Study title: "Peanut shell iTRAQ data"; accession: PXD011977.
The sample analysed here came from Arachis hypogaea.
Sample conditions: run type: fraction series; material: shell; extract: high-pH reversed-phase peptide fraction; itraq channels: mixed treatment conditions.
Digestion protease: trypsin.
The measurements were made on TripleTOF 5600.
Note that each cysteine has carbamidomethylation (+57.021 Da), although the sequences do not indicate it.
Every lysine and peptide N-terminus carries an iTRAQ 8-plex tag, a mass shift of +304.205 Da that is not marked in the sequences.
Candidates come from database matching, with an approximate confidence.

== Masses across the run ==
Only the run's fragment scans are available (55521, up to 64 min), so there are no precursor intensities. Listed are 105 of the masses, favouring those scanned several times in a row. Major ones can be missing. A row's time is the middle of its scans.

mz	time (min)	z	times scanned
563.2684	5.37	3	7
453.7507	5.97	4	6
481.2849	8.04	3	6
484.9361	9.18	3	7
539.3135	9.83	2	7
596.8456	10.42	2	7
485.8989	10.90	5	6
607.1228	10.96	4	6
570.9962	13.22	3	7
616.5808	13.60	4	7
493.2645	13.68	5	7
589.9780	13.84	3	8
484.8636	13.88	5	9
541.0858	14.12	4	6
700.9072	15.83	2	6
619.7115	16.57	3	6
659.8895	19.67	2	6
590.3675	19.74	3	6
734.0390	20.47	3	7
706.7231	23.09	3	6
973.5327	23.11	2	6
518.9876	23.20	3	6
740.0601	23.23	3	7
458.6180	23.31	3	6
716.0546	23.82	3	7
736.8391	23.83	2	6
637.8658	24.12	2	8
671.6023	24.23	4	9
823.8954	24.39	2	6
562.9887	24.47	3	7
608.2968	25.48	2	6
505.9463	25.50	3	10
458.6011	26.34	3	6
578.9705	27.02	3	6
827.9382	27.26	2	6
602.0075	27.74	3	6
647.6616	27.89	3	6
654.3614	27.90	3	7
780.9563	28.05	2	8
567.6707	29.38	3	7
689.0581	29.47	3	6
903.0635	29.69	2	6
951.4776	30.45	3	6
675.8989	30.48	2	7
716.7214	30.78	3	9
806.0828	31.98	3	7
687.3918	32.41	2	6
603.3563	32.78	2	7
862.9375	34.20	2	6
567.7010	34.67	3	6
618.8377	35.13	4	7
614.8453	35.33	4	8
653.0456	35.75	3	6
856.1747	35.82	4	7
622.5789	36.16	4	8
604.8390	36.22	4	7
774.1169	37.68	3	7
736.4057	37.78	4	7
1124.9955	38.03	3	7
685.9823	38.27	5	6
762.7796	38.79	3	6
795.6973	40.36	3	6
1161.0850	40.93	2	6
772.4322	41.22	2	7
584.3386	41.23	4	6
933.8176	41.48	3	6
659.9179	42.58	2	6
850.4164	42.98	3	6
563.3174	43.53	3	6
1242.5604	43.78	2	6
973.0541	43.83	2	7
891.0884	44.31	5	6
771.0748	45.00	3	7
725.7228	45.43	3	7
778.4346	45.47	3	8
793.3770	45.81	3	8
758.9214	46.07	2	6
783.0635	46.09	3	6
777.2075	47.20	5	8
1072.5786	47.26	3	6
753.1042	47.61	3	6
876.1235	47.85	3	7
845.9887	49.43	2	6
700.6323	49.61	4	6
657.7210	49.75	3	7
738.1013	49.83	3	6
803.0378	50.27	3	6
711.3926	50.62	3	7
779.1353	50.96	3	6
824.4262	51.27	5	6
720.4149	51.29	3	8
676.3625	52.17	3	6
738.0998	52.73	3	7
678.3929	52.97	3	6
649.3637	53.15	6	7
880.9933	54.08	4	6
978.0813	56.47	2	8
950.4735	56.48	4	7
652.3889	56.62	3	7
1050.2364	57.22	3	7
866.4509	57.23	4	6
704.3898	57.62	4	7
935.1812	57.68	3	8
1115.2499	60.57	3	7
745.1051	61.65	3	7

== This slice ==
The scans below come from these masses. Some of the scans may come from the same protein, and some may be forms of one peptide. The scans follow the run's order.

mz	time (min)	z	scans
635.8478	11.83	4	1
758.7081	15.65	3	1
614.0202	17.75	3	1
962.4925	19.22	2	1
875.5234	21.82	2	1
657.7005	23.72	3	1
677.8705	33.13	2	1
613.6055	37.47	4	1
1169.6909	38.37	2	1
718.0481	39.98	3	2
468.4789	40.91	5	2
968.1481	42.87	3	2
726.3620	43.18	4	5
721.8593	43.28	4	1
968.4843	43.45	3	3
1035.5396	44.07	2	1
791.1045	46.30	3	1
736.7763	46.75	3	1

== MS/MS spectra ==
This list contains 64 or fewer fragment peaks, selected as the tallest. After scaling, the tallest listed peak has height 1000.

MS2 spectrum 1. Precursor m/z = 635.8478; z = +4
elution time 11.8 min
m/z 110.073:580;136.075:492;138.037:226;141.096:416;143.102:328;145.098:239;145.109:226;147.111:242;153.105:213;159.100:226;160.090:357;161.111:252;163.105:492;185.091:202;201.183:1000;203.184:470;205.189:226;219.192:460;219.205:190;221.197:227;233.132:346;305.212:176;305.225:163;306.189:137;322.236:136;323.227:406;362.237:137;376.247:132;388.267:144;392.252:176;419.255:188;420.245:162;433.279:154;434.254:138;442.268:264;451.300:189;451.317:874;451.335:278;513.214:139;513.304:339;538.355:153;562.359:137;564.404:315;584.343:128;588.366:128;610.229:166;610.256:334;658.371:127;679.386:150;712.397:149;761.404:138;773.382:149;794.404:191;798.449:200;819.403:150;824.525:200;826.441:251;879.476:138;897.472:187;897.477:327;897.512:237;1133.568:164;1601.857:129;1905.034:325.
Top candidate: HAAQNAPLPPDGQDPYIK
Conf.: 99%
Also possible: none close
Protein: Apyrase (Ahy_B06g084339, A0A444YRM9)
Labelled peaks: 451.317 (y1) | 564.404 (y2) | 824.525 (y4) | 442.268 (b1) | 513.304 (b2) | 584.343 (b3) | 712.397 (b4) | 826.441 (b5) | 897.477 (b6) | 879.476 (b6-H2O) | 798.449 (a5) | 110.073 (imm H) | 136.075 (imm Y) | 305.212 (intact tag)

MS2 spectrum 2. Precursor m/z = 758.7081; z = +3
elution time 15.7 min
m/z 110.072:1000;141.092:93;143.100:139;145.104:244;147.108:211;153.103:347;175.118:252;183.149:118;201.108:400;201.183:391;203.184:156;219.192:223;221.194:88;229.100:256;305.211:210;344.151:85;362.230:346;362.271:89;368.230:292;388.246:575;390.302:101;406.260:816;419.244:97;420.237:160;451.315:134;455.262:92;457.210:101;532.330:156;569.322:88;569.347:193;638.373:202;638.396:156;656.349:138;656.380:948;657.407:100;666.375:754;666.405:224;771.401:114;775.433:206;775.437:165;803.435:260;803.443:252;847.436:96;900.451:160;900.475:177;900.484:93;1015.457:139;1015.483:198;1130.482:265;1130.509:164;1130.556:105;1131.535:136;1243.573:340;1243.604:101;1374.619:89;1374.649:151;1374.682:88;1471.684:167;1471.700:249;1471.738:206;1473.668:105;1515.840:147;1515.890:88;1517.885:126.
Top candidate: TPYHPMIDDEDSPSPIR
Conf.: 99%
Also possible: none close
Protein: Protein phosphatase inhibitor (DS421_19g675550, A0A6B9VI84)
Labelled peaks: 175.118 (y1) | 569.347 (y5) | 656.380 (y6) | 771.401 (y7) | 900.451 (y8) | 1015.457 (y9) | 1130.509 (y10) | 1243.573 (y11) | 1374.619 (y12) | 1471.684 (y13) | 406.260 (b1) | 666.375 (b3) | 803.435 (b4) | 900.484 (b5) | 1374.682 (b9) | 368.230 (y3-NH3) | 455.262 (y4-NH3) | 638.373 (a3) | 775.437 (a4) | 201.108 (int PM-CO) | 229.100 (int PM) | 457.210 (int PMID) | 110.072 (imm H) | 305.211 (intact tag)

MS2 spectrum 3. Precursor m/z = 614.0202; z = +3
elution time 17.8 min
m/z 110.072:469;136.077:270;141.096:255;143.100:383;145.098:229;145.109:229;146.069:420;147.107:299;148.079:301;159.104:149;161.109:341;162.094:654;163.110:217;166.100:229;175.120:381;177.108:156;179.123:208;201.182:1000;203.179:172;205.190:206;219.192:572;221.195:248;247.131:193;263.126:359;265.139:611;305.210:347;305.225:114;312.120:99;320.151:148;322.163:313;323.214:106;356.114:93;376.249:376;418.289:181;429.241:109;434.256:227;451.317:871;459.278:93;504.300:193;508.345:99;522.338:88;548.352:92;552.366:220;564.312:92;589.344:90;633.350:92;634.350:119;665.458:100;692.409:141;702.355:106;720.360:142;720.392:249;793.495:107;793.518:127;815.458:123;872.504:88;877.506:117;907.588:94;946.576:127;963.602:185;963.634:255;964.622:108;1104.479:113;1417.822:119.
Top candidate: no confident match

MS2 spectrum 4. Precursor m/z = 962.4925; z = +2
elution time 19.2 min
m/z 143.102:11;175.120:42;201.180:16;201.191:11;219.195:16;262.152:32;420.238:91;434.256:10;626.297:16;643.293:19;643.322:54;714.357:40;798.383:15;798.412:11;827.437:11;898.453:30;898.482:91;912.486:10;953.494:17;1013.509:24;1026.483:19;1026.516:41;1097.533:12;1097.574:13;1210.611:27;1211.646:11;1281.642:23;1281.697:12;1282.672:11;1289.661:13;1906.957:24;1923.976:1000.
Top candidate: DGGTYIDAIAPGGAADR
Conf.: 99%
Also possible: none close
Protein: PDZ domain-containing protein (Ahy_B03g063395, A0A444ZX67)
Labelled peaks: 175.120 (y1) | 643.322 (y7) | 714.357 (y8) | 827.437 (y9) | 898.482 (y10) | 1013.509 (y11) | 1289.661 (y13) | 420.238 (b1) | 798.383 (b5) | 1026.516 (b7) | 1097.533 (b8) | 1210.611 (b9) | 1281.642 (b10) | 626.297 (y7-NH3) | 953.494 (precursor-H2O²⁺) | 1923.976 (precursor)

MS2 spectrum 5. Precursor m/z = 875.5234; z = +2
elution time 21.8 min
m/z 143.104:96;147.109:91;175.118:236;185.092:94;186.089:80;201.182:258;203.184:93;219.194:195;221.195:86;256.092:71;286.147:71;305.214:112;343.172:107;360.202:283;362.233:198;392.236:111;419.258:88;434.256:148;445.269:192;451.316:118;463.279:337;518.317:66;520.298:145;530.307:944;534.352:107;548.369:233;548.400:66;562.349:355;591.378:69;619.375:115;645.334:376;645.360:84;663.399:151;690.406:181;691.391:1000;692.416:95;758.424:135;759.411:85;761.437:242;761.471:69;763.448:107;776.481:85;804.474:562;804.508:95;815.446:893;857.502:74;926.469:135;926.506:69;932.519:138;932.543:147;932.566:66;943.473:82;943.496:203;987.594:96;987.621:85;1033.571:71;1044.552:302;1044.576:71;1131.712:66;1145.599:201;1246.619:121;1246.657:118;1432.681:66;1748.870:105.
Top candidate: GVASQQVLDPK
Conf.: 85%
Also possible: anything else, probability 15%
Protein: NAC domain-containing protein (Ahy_B08g091306, A0A444Y1Y0)
Labelled peaks: 451.316 (y1) | 548.369 (y2) | 663.399 (y3) | 776.481 (y4) | 362.233 (b1) | 619.375 (b4) | 591.378 (a4) | 305.214 (intact tag)

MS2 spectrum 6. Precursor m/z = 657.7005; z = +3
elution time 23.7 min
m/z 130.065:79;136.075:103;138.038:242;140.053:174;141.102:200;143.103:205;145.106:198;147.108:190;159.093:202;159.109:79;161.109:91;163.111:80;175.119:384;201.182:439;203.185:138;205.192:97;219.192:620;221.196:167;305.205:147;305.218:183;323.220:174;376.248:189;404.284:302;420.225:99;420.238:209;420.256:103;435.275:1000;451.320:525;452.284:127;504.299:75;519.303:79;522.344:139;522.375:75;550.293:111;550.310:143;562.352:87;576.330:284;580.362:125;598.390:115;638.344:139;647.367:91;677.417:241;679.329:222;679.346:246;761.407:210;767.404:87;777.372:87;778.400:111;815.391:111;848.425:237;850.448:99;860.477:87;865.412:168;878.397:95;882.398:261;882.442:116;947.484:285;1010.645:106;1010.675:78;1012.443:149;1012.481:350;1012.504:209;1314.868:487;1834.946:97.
Top candidate: none found

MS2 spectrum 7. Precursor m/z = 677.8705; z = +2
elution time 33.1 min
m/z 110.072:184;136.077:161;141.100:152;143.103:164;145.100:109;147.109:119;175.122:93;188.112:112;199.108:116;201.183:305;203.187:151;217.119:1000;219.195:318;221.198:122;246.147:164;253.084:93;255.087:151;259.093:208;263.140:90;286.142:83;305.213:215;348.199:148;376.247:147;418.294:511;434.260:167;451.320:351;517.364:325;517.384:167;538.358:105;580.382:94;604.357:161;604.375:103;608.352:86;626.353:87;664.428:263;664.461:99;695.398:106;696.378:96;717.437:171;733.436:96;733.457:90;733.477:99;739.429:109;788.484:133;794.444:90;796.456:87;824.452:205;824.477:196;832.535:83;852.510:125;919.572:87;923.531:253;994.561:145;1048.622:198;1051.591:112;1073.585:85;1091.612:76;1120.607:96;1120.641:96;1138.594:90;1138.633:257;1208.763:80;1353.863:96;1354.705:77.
Top candidate: LVFCVAGSPT
Conf.: 99%
Also possible: none close
Protein: Uncharacterized protein (Ahy_B05g074262, A0A444YYD4)
Labelled peaks: 217.119 (y2) | 418.294 (b1) | 517.364 (b2) | 664.428 (b3) | 824.452 (b4) | 923.531 (b5) | 994.561 (b6) | 1051.591 (b7) | 1138.633 (b8) | 199.108 (y2-H2O) | 286.142 (y3-H2O) | 1120.607 (b8-H2O) | 305.213 (intact tag)

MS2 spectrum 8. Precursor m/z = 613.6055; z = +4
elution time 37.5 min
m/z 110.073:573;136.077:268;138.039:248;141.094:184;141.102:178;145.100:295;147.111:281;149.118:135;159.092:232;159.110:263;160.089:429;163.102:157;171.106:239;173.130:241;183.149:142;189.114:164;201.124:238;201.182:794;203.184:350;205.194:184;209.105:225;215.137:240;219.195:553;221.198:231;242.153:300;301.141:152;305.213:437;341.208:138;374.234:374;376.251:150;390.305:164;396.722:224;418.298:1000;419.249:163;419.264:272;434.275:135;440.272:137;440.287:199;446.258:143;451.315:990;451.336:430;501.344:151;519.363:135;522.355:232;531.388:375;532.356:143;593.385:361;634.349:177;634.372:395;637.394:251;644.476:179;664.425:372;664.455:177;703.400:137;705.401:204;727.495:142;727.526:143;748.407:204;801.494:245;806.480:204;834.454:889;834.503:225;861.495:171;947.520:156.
Top candidate: LTN(+0.98)AEIVSLLQYHAAAK
Conf.: 98%
Also possible: none close
Protein: FAS1 domain-containing protein (Ahy_A04g018545, A0A445DDZ5)
Labelled peaks: 451.315 (y1) | 522.355 (y2) | 593.385 (y3) | 664.425 (y4) | 801.494 (y5) | 440.272 (y9³⁺) | 703.400 (y10²⁺) | 418.298 (b1) | 634.372 (b3) | 705.401 (b4) | 834.454 (b5) | 947.520 (b6) | 390.305 (a1) | 110.073 (imm H) | 136.077 (imm Y) | 305.213 (intact tag)

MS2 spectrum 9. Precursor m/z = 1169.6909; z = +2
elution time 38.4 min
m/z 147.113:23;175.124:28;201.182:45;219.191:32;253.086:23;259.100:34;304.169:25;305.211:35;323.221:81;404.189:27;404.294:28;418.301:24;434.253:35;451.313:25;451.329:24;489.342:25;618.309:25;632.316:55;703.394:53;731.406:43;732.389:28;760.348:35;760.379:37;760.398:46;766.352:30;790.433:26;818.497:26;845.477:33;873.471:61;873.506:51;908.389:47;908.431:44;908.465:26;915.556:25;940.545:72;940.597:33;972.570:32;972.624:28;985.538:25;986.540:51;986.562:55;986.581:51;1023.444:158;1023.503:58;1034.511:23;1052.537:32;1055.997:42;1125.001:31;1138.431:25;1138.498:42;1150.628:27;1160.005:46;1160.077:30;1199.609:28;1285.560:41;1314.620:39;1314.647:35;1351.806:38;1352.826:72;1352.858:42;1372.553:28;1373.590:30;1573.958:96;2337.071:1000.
Top candidate: EYYILPAIVGPPGGGVK
Conf.: 90%
Also possible: none close
Protein: Uncharacterized protein (Ahy_B05g074262, A0A444YYD4)
Labelled peaks: 451.313 (y1) | 818.497 (y6) | 915.556 (y7) | 972.570 (y8) | 1352.826 (y12) | 434.253 (b1) | 760.379 (b3) | 873.471 (b4) | 986.540 (b5) | 732.389 (a3) | 305.211 (intact tag)

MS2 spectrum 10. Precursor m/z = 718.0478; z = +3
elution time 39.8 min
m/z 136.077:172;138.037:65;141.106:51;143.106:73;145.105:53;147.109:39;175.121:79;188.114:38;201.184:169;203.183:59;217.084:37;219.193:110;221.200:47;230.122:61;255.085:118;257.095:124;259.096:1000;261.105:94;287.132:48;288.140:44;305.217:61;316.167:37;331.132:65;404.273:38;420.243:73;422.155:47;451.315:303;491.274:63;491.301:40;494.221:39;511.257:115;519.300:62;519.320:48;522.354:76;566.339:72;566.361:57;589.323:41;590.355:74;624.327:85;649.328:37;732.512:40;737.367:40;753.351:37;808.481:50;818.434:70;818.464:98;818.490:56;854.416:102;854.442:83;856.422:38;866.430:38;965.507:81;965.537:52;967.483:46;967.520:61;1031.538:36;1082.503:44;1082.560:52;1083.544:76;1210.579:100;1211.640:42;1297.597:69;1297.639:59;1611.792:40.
Top candidate: VDAIDFYTDEIDK
Conf.: 98%
Also possible: none close
Protein: Calcium permeable stress-gated cation channel (Ahy_B07g088322, A0A444YE55)
Labelled peaks: 451.315 (y1) | 566.339 (y2) | 808.481 (y4) | 519.300 (b2) | 590.355 (b3) | 818.464 (b5) | 965.537 (b6) | 866.430 (y12-NH3²⁺) | 1211.640 (b8-H2O) | 136.077 (imm Y) | 305.217 (intact tag)

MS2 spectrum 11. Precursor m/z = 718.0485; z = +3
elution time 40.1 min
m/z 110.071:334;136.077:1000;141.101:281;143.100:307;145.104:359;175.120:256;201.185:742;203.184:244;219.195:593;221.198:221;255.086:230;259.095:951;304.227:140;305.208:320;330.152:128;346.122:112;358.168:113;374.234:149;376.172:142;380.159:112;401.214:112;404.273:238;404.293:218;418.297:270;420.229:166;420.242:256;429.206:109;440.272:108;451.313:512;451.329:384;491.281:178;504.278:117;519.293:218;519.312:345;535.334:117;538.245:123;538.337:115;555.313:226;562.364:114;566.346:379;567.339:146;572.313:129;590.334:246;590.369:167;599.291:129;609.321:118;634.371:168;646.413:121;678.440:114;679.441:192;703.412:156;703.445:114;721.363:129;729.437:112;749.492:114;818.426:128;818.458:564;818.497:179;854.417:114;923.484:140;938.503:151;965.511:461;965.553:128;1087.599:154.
The same precursor as scan 10 and at about the same time. Recurring here: that scan's b2, b5, y1 and y2.
Top candidate: VDAIDFYTDEIDK
Conf.: 99%
Also possible: none close
Protein: Calcium permeable stress-gated cation channel (Ahy_B07g088322, A0A444YE55)
Labelled peaks: 451.313 (y1) | 566.346 (y2) | 679.441 (y3) | 923.484 (y5) | 404.273 (b1) | 519.312 (b2) | 590.334 (b3) | 703.412 (b4) | 818.458 (b5) | 965.511 (b6) | 346.122 (int TDE) | 136.077 (imm Y) | 305.208 (intact tag)

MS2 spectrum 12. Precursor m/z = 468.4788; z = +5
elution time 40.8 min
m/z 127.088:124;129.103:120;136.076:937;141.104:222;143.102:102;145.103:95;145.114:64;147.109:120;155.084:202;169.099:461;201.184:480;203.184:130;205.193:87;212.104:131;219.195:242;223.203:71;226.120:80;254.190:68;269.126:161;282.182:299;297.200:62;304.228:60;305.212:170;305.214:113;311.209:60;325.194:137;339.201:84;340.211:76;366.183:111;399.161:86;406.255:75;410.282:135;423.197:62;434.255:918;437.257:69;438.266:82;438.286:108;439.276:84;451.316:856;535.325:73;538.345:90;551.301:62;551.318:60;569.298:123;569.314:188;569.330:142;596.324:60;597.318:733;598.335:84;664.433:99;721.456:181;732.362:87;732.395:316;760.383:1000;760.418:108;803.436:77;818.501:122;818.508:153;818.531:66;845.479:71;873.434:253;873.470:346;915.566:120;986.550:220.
Same neutral mass as scan 9, at another charge, but 2 min later. Shared peaks include that scan's b1, b3, b4, b5, y1, y6 and y7.
Top candidate: EYYILPAIVGPPGGGVK
Conf.: 99%
Also possible: none close
Protein: Uncharacterized protein (Ahy_B05g074262, A0A444YYD4)
Labelled peaks: 451.316 (y1) | 664.433 (y4) | 721.456 (y5) | 818.501 (y6) | 915.566 (y7) | 434.255 (b1) | 597.318 (b2) | 760.383 (b3) | 873.470 (b4) | 986.550 (b5) | 406.255 (a1) | 569.330 (a2) | 732.395 (a3) | 141.104 (int PA-CO) | 169.099 (int PA) | 212.104 (int PGG) | 269.126 (int PGGG) | 282.182 (int LPA) | 535.325 (int PAIVGP) | 136.076 (imm Y) | 305.214 (intact tag)

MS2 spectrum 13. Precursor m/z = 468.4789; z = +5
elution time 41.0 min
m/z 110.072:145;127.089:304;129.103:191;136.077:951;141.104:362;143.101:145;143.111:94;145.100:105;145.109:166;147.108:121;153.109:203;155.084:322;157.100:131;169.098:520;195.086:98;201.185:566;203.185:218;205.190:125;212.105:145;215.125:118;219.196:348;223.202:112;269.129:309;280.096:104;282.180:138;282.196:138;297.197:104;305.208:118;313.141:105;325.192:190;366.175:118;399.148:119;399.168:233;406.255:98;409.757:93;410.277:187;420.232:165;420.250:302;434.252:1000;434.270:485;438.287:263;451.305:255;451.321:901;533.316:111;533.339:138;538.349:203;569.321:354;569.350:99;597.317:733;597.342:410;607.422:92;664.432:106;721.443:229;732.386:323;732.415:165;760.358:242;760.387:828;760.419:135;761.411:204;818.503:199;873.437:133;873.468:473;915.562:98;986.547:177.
Same precursor as scan 12 and at about the same time. Shared peaks include scan 12's b3, b4, b5, y1, y4, y5, y6 and y7.
Top candidate: EYYILPAIVGPPGGGVK
Conf.: 99%
Also possible: none close
Protein: Uncharacterized protein (Ahy_B05g074262, A0A444YYD4)
Labelled peaks: 451.321 (y1) | 664.432 (y4) | 721.443 (y5) | 818.503 (y6) | 409.757 (y6²⁺) | 915.562 (y7) | 434.252 (b1) | 597.317 (b2) | 760.387 (b3) | 873.468 (b4) | 986.547 (b5) | 406.255 (a1) | 569.321 (a2) | 732.386 (a3) | 141.104 (int PA-CO) | 169.098 (int PA) | 212.105 (int PGG) | 282.180 (int LPA) | 366.175 (int PPGGG) | 136.077 (imm Y)

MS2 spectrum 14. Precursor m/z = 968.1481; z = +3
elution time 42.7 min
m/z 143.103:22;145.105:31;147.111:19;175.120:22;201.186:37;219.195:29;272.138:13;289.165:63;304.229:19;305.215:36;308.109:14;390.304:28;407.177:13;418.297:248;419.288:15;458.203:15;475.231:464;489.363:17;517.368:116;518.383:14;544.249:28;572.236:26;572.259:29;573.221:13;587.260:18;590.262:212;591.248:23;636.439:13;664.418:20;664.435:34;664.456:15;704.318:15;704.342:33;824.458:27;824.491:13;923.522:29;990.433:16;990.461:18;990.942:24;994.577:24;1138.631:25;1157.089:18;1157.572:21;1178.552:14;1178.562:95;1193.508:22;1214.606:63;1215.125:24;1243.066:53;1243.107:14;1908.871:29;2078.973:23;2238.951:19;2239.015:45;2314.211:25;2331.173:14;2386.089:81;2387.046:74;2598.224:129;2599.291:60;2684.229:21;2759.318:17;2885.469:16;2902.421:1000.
Against scan 7, this peptide measures about 1547.70 Da heavier. Shared peaks include that scan's b1, b2, b3, b4, b5, b6 and b8.
Top candidate: LVFCVAGSPTCLDIGRFDN(+0.98)GEGGR
Conf.: 99%
Also possible: none close
Protein: Uncharacterized protein (Ahy_B05g074262, A0A444YYD4)
Labelled peaks: 175.120 (y1) | 289.165 (y3) | 475.231 (y5) | 590.262 (y6) | 1178.552 (y11) | 1908.871 (y18) | 990.461 (y19²⁺) | 2078.973 (y20) | 2239.015 (y21) | 2386.089 (y22) | 1193.508 (y22²⁺) | 1243.066 (y23²⁺) | 418.297 (b1) | 517.368 (b2) | 664.435 (b3) | 824.458 (b4) | 923.522 (b5) | 994.577 (b6) | 1138.631 (b8) | 1157.089 (b18²⁺) | 1214.606 (b19²⁺) | 1243.107 (b20²⁺) | 272.138 (y3-NH3) | 458.203 (y5-NH3) | 572.236 (y6-H2O) | 573.221 (y6-NH3) | 990.433 (y9-H2O) | 390.304 (a1) | 489.363 (a2) | 636.439 (a3) | 2902.421 (precursor) | 308.109 (int FC) | 407.177 (int VFC) | 305.215 (intact tag)

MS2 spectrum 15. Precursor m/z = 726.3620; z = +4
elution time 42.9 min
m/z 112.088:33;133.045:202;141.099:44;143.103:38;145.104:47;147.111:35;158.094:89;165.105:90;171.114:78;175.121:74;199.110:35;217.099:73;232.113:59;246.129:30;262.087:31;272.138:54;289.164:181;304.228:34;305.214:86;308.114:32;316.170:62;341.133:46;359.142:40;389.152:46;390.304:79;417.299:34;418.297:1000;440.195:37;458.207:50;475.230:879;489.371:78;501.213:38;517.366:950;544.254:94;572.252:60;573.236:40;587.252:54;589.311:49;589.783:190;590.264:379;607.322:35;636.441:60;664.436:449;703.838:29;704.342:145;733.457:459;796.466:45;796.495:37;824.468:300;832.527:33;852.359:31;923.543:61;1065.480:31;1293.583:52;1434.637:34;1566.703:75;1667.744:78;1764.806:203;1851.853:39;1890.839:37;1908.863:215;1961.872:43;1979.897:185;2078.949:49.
Same neutral mass as scan 14, at another charge and at about the same time. Shared peaks include that scan's b4, b5, y1, y3, y5, y6, y18 and y20.
Top candidate: LVFCVAGSPTCLDIGRFDN(+0.98)GEGGR
Conf.: 99%
Also possible: none close
Protein: Uncharacterized protein (Ahy_B05g074262, A0A444YYD4)
Labelled peaks: 175.121 (y1) | 289.164 (y3) | 475.230 (y5) | 590.264 (y6) | 852.359 (y8) | 1065.480 (y10) | 589.783 (y11²⁺) | 1293.583 (y12) | 703.838 (y13²⁺) | 1566.703 (y14) | 1667.744 (y15) | 1764.806 (y16) | 1851.853 (y17) | 1908.863 (y18) | 1979.897 (y19) | 2078.949 (y20) | 418.297 (b1) | 517.366 (b2) | 664.436 (b3) | 824.468 (b4) | 923.543 (b5) | 158.094 (y1-NH3) | 272.138 (y3-NH3) | 458.207 (y5-NH3) | 572.252 (y6-H2O) | 573.236 (y6-NH3) | 1890.839 (y18-H2O) | 1961.872 (y19-H2O) | 390.304 (a1) | 489.371 (a2) | 636.441 (a3) | 171.114 (int VA) | 199.110 (int PT) | 262.087 (int TC) | 359.142 (int PTC) | 389.152 (int CLD) | 587.252 (int PTCLD) | 112.088 (imm R-NH3) | 133.045 (imm C(cam)) | 305.214 (intact tag)

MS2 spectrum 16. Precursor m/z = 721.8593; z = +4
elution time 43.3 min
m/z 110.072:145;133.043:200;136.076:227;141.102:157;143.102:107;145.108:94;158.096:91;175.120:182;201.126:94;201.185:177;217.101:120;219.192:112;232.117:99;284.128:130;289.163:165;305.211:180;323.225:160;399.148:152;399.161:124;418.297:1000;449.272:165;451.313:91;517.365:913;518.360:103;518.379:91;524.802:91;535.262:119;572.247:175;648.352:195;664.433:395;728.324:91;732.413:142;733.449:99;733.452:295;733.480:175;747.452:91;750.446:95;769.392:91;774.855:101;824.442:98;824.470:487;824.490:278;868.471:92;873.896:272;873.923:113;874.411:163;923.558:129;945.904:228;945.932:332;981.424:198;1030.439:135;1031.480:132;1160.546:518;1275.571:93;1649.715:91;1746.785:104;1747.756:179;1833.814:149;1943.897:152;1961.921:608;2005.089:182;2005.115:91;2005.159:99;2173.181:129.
Relative to scan 15, this peptide measures about 18.01 Da lighter. Recurring here: scan 15's b1, b2, b3, b4, y1 and y3. Shifted by that mass: that scan's y6 to 572.247, y12 to 1275.571, y15 to 1649.715, y16 to 1746.785, y17 to 1833.814.
Top candidate: LVFCVAGSPTCLDIGRFDN(-17.03)GEGGR
Conf.: 70%
Also possible: anything else, probability 30%
Protein: Uncharacterized protein (Ahy_B05g074262, A0A444YYD4), if the peptide is right
Labelled peaks: 175.120 (y1) | 289.163 (y3) | 572.247 (y6) | 1160.546 (y11) | 1275.571 (y12) | 774.855 (y14²⁺) | 1649.715 (y15) | 1746.785 (y16) | 873.896 (y16²⁺) | 1833.814 (y17) | 945.932 (y18²⁺) | 981.424 (y19²⁺) | 418.297 (b1) | 517.365 (b2) | 664.433 (b3) | 824.470 (b4) | 1030.439 (y10-NH3) | 1943.897 (y19-H2O) | 133.043 (imm C(cam)) | 305.211 (intact tag)

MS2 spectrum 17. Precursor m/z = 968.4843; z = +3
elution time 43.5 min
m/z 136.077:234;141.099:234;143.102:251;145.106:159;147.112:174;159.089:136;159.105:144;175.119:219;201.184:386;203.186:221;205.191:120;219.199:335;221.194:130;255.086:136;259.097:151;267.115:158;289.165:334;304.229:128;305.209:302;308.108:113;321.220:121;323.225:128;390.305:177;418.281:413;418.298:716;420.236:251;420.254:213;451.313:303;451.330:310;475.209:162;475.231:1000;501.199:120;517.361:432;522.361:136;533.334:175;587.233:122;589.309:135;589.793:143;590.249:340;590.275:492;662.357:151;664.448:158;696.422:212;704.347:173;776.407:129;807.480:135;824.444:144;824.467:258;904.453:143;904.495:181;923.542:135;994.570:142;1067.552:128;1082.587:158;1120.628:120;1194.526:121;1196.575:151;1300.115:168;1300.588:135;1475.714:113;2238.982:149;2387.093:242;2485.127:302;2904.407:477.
Top candidate: LVFCVAGSPTCLDIGRFDN(+0.98)GEGGR picked at isotope +1
Conf.: 90%
Also possible: none close
Protein: Uncharacterized protein (Ahy_B05g074262, A0A444YYD4)
Labelled peaks: 175.119 (y1) | 289.165 (y3) | 475.231 (y5) | 590.249 (y6) | 2238.982 (y21) | 2485.127 (y23) | 418.298 (b1) | 517.361 (b2) | 824.467 (b4) | 923.542 (b5) | 994.570 (b6) | 1120.628 (b8-H2O) | 390.305 (a1)

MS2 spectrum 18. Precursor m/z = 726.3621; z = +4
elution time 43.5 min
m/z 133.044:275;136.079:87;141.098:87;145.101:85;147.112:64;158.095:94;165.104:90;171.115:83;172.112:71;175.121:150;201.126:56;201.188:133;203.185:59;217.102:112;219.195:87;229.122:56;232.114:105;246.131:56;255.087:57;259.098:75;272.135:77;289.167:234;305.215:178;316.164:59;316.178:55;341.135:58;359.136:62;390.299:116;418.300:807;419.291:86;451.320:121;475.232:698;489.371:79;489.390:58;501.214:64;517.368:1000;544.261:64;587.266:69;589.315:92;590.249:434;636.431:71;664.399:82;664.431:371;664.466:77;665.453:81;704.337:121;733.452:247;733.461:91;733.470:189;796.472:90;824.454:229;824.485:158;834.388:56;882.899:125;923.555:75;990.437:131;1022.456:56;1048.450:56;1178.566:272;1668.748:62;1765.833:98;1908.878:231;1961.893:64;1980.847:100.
The same precursor as scan 15. The peaks in common include scan 15's b3, b4, b5, y1, y3, y5, y6 and y18.
Top candidate: LVFCVAGSPTCLDIGRFDN(+0.98)GEGGR
Conf.: 99%
Also possible: none close
Protein: Uncharacterized protein (Ahy_B05g074262, A0A444YYD4)
Labelled peaks: 175.121 (y1) | 289.167 (y3) | 475.232 (y5) | 590.249 (y6) | 1178.566 (y11) | 834.388 (y15²⁺) | 882.899 (y16²⁺) | 1908.878 (y18) | 990.437 (y19²⁺) | 418.300 (b1) | 517.368 (b2) | 664.431 (b3) | 824.454 (b4) | 923.555 (b5) | 158.095 (y1-NH3) | 272.135 (y3-NH3) | 1048.450 (y10-NH3) | 1961.893 (y19-H2O) | 390.299 (a1) | 489.371 (a2) | 636.431 (a3) | 796.472 (a4) | 171.115 (int VA) | 201.126 (int LD-CO) | 229.122 (int LD) | 133.044 (imm C(cam)) | 305.215 (intact tag)

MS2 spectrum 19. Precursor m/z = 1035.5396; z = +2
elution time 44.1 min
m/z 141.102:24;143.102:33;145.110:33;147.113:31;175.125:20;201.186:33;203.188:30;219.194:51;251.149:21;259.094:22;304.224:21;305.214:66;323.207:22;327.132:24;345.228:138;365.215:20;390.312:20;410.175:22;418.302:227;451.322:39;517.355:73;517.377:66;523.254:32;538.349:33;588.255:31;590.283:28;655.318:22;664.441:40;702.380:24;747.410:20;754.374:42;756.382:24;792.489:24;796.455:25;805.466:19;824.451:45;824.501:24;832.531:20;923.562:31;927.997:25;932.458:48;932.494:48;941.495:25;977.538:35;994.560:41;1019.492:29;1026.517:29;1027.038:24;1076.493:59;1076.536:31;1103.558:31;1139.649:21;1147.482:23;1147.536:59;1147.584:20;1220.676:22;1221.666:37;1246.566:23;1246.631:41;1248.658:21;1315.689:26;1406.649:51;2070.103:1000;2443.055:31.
Top candidate: not identified

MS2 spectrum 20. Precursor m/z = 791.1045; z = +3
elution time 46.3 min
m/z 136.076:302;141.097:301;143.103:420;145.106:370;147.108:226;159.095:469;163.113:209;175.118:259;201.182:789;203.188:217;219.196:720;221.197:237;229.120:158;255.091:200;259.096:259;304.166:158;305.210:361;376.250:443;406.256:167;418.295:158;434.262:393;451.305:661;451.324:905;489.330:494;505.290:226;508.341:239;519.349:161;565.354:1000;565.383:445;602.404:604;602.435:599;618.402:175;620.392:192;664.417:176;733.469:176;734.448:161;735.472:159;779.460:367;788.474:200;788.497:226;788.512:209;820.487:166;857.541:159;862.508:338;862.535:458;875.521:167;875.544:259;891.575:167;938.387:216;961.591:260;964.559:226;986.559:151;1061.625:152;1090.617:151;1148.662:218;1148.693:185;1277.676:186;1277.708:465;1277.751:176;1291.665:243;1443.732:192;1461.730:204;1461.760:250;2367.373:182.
Top candidate: ALIWSWDDSTVGGLGGK picked at isotope +1
Conf.: 99%
Also possible: none close
Protein: Protein FAM91A1 (Ahy_A04g021560, A0A445DKT4)
Labelled peaks: 451.324 (y1) | 508.341 (y2) | 565.354 (y3) | 735.472 (y5) | 376.250 (b1) | 489.330 (b2) | 788.497 (b4) | 875.521 (b5) | 1061.625 (b6) | 1291.665 (b8) | 1461.730 (b10-H2O) | 159.095 (imm W) | 305.210 (intact tag)

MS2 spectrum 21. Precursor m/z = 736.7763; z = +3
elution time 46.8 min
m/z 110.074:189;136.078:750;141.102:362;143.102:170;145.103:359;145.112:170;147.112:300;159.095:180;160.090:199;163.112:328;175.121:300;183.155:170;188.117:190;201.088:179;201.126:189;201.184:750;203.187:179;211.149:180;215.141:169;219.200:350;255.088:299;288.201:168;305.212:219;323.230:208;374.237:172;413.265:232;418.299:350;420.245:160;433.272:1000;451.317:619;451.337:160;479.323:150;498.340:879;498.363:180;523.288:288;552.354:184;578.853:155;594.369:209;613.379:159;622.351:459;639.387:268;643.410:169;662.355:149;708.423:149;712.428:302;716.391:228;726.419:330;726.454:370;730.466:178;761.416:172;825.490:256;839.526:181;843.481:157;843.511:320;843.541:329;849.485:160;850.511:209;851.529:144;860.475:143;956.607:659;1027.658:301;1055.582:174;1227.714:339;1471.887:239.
Top candidate: QPISLIAEAAAISSTK
Conf.: 99%
Also possible: none close
Protein: Protein FAM91A1 (Ahy_A04g021560, A0A445DKT4)
Labelled peaks: 451.317 (y1) | 639.387 (y3) | 726.419 (y4) | 839.526 (y5) | 433.272 (b1) | 643.410 (b3) | 843.511 (b5) | 956.607 (b6) | 1027.658 (b7) | 1227.714 (b9) | 708.423 (y4-H2O) | 712.428 (b4-H2O) | 305.212 (intact tag)

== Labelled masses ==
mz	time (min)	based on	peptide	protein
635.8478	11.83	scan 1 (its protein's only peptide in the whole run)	HAAQNAPLPPDGQDPYIK	Apyrase (A0A444YRM9) (rests on one peptide)
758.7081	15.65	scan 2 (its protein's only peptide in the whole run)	TPYHPMIDDEDSPSPIR	Protein phosphatase inhibitor (A0A6B9VI84) (rests on one peptide)
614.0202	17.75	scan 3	unassigned	-
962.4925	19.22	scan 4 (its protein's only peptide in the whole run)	DGGTYIDAIAPGGAADR	PDZ domain-containing protein (A0A444ZX67) (rests on one peptide)
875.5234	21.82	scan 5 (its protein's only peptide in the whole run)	GVASQQVLDPK	NAC domain-containing protein (A0A444Y1Y0) (rests on one peptide)
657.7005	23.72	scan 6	unassigned	-
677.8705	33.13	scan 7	LVFCVAGSPT	Uncharacterized protein (A0A444YYD4)
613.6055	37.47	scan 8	LTN(+0.98)AEIVSLLQYHAAAK	FAS1 domain-containing protein (A0A445DDZ5)
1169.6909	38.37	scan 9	EYYILPAIVGPPGGGVK	Uncharacterized protein (A0A444YYD4)
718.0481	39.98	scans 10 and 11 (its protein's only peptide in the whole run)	VDAIDFYTDEIDK	Calcium permeable stress-gated cation channel (A0A444YE55) (rests on one peptide)
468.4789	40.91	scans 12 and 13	EYYILPAIVGPPGGGVK	Uncharacterized protein (A0A444YYD4)
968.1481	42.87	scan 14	LVFCVAGSPTCLDIGRFDN(+0.98)GEGGR	Uncharacterized protein (A0A444YYD4)
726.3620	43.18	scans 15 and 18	LVFCVAGSPTCLDIGRFDN(+0.98)GEGGR	Uncharacterized protein (A0A444YYD4)
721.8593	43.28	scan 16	LVFCVAGSPTCLDIGRFDN(-17.03)GEGGR (uncertain)	Uncharacterized protein (A0A444YYD4), if the peptide is right
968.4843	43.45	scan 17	LVFCVAGSPTCLDIGRFDN(+0.98)GEGGR picked at isotope +1	Uncharacterized protein (A0A444YYD4)
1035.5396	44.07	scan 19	unassigned	-
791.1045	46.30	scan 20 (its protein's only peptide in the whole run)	ALIWSWDDSTVGGLGGK picked at isotope +1	Protein FAM91A1 (A0A445DKT4) (rests on one peptide)
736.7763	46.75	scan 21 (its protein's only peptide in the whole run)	QPISLIAEAAAISSTK	Protein FAM91A1 (A0A445DKT4) (rests on one peptide)

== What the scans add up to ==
- Scans 7, 9, 12, 13, 14, 15, 17 and 18: 3 peptides of Uncharacterized protein (Ahy_B05g074262, A0A444YYD4). These scans cover residues 35-51 and 153-176 of its 359 residues. Scan 16 may belong here too.
- Scans 20 and 21: 2 peptides of Protein FAM91A1 (Ahy_A04g021560, A0A445DKT4). These scans cover residues 634-650 and 955-970 of its 970 residues.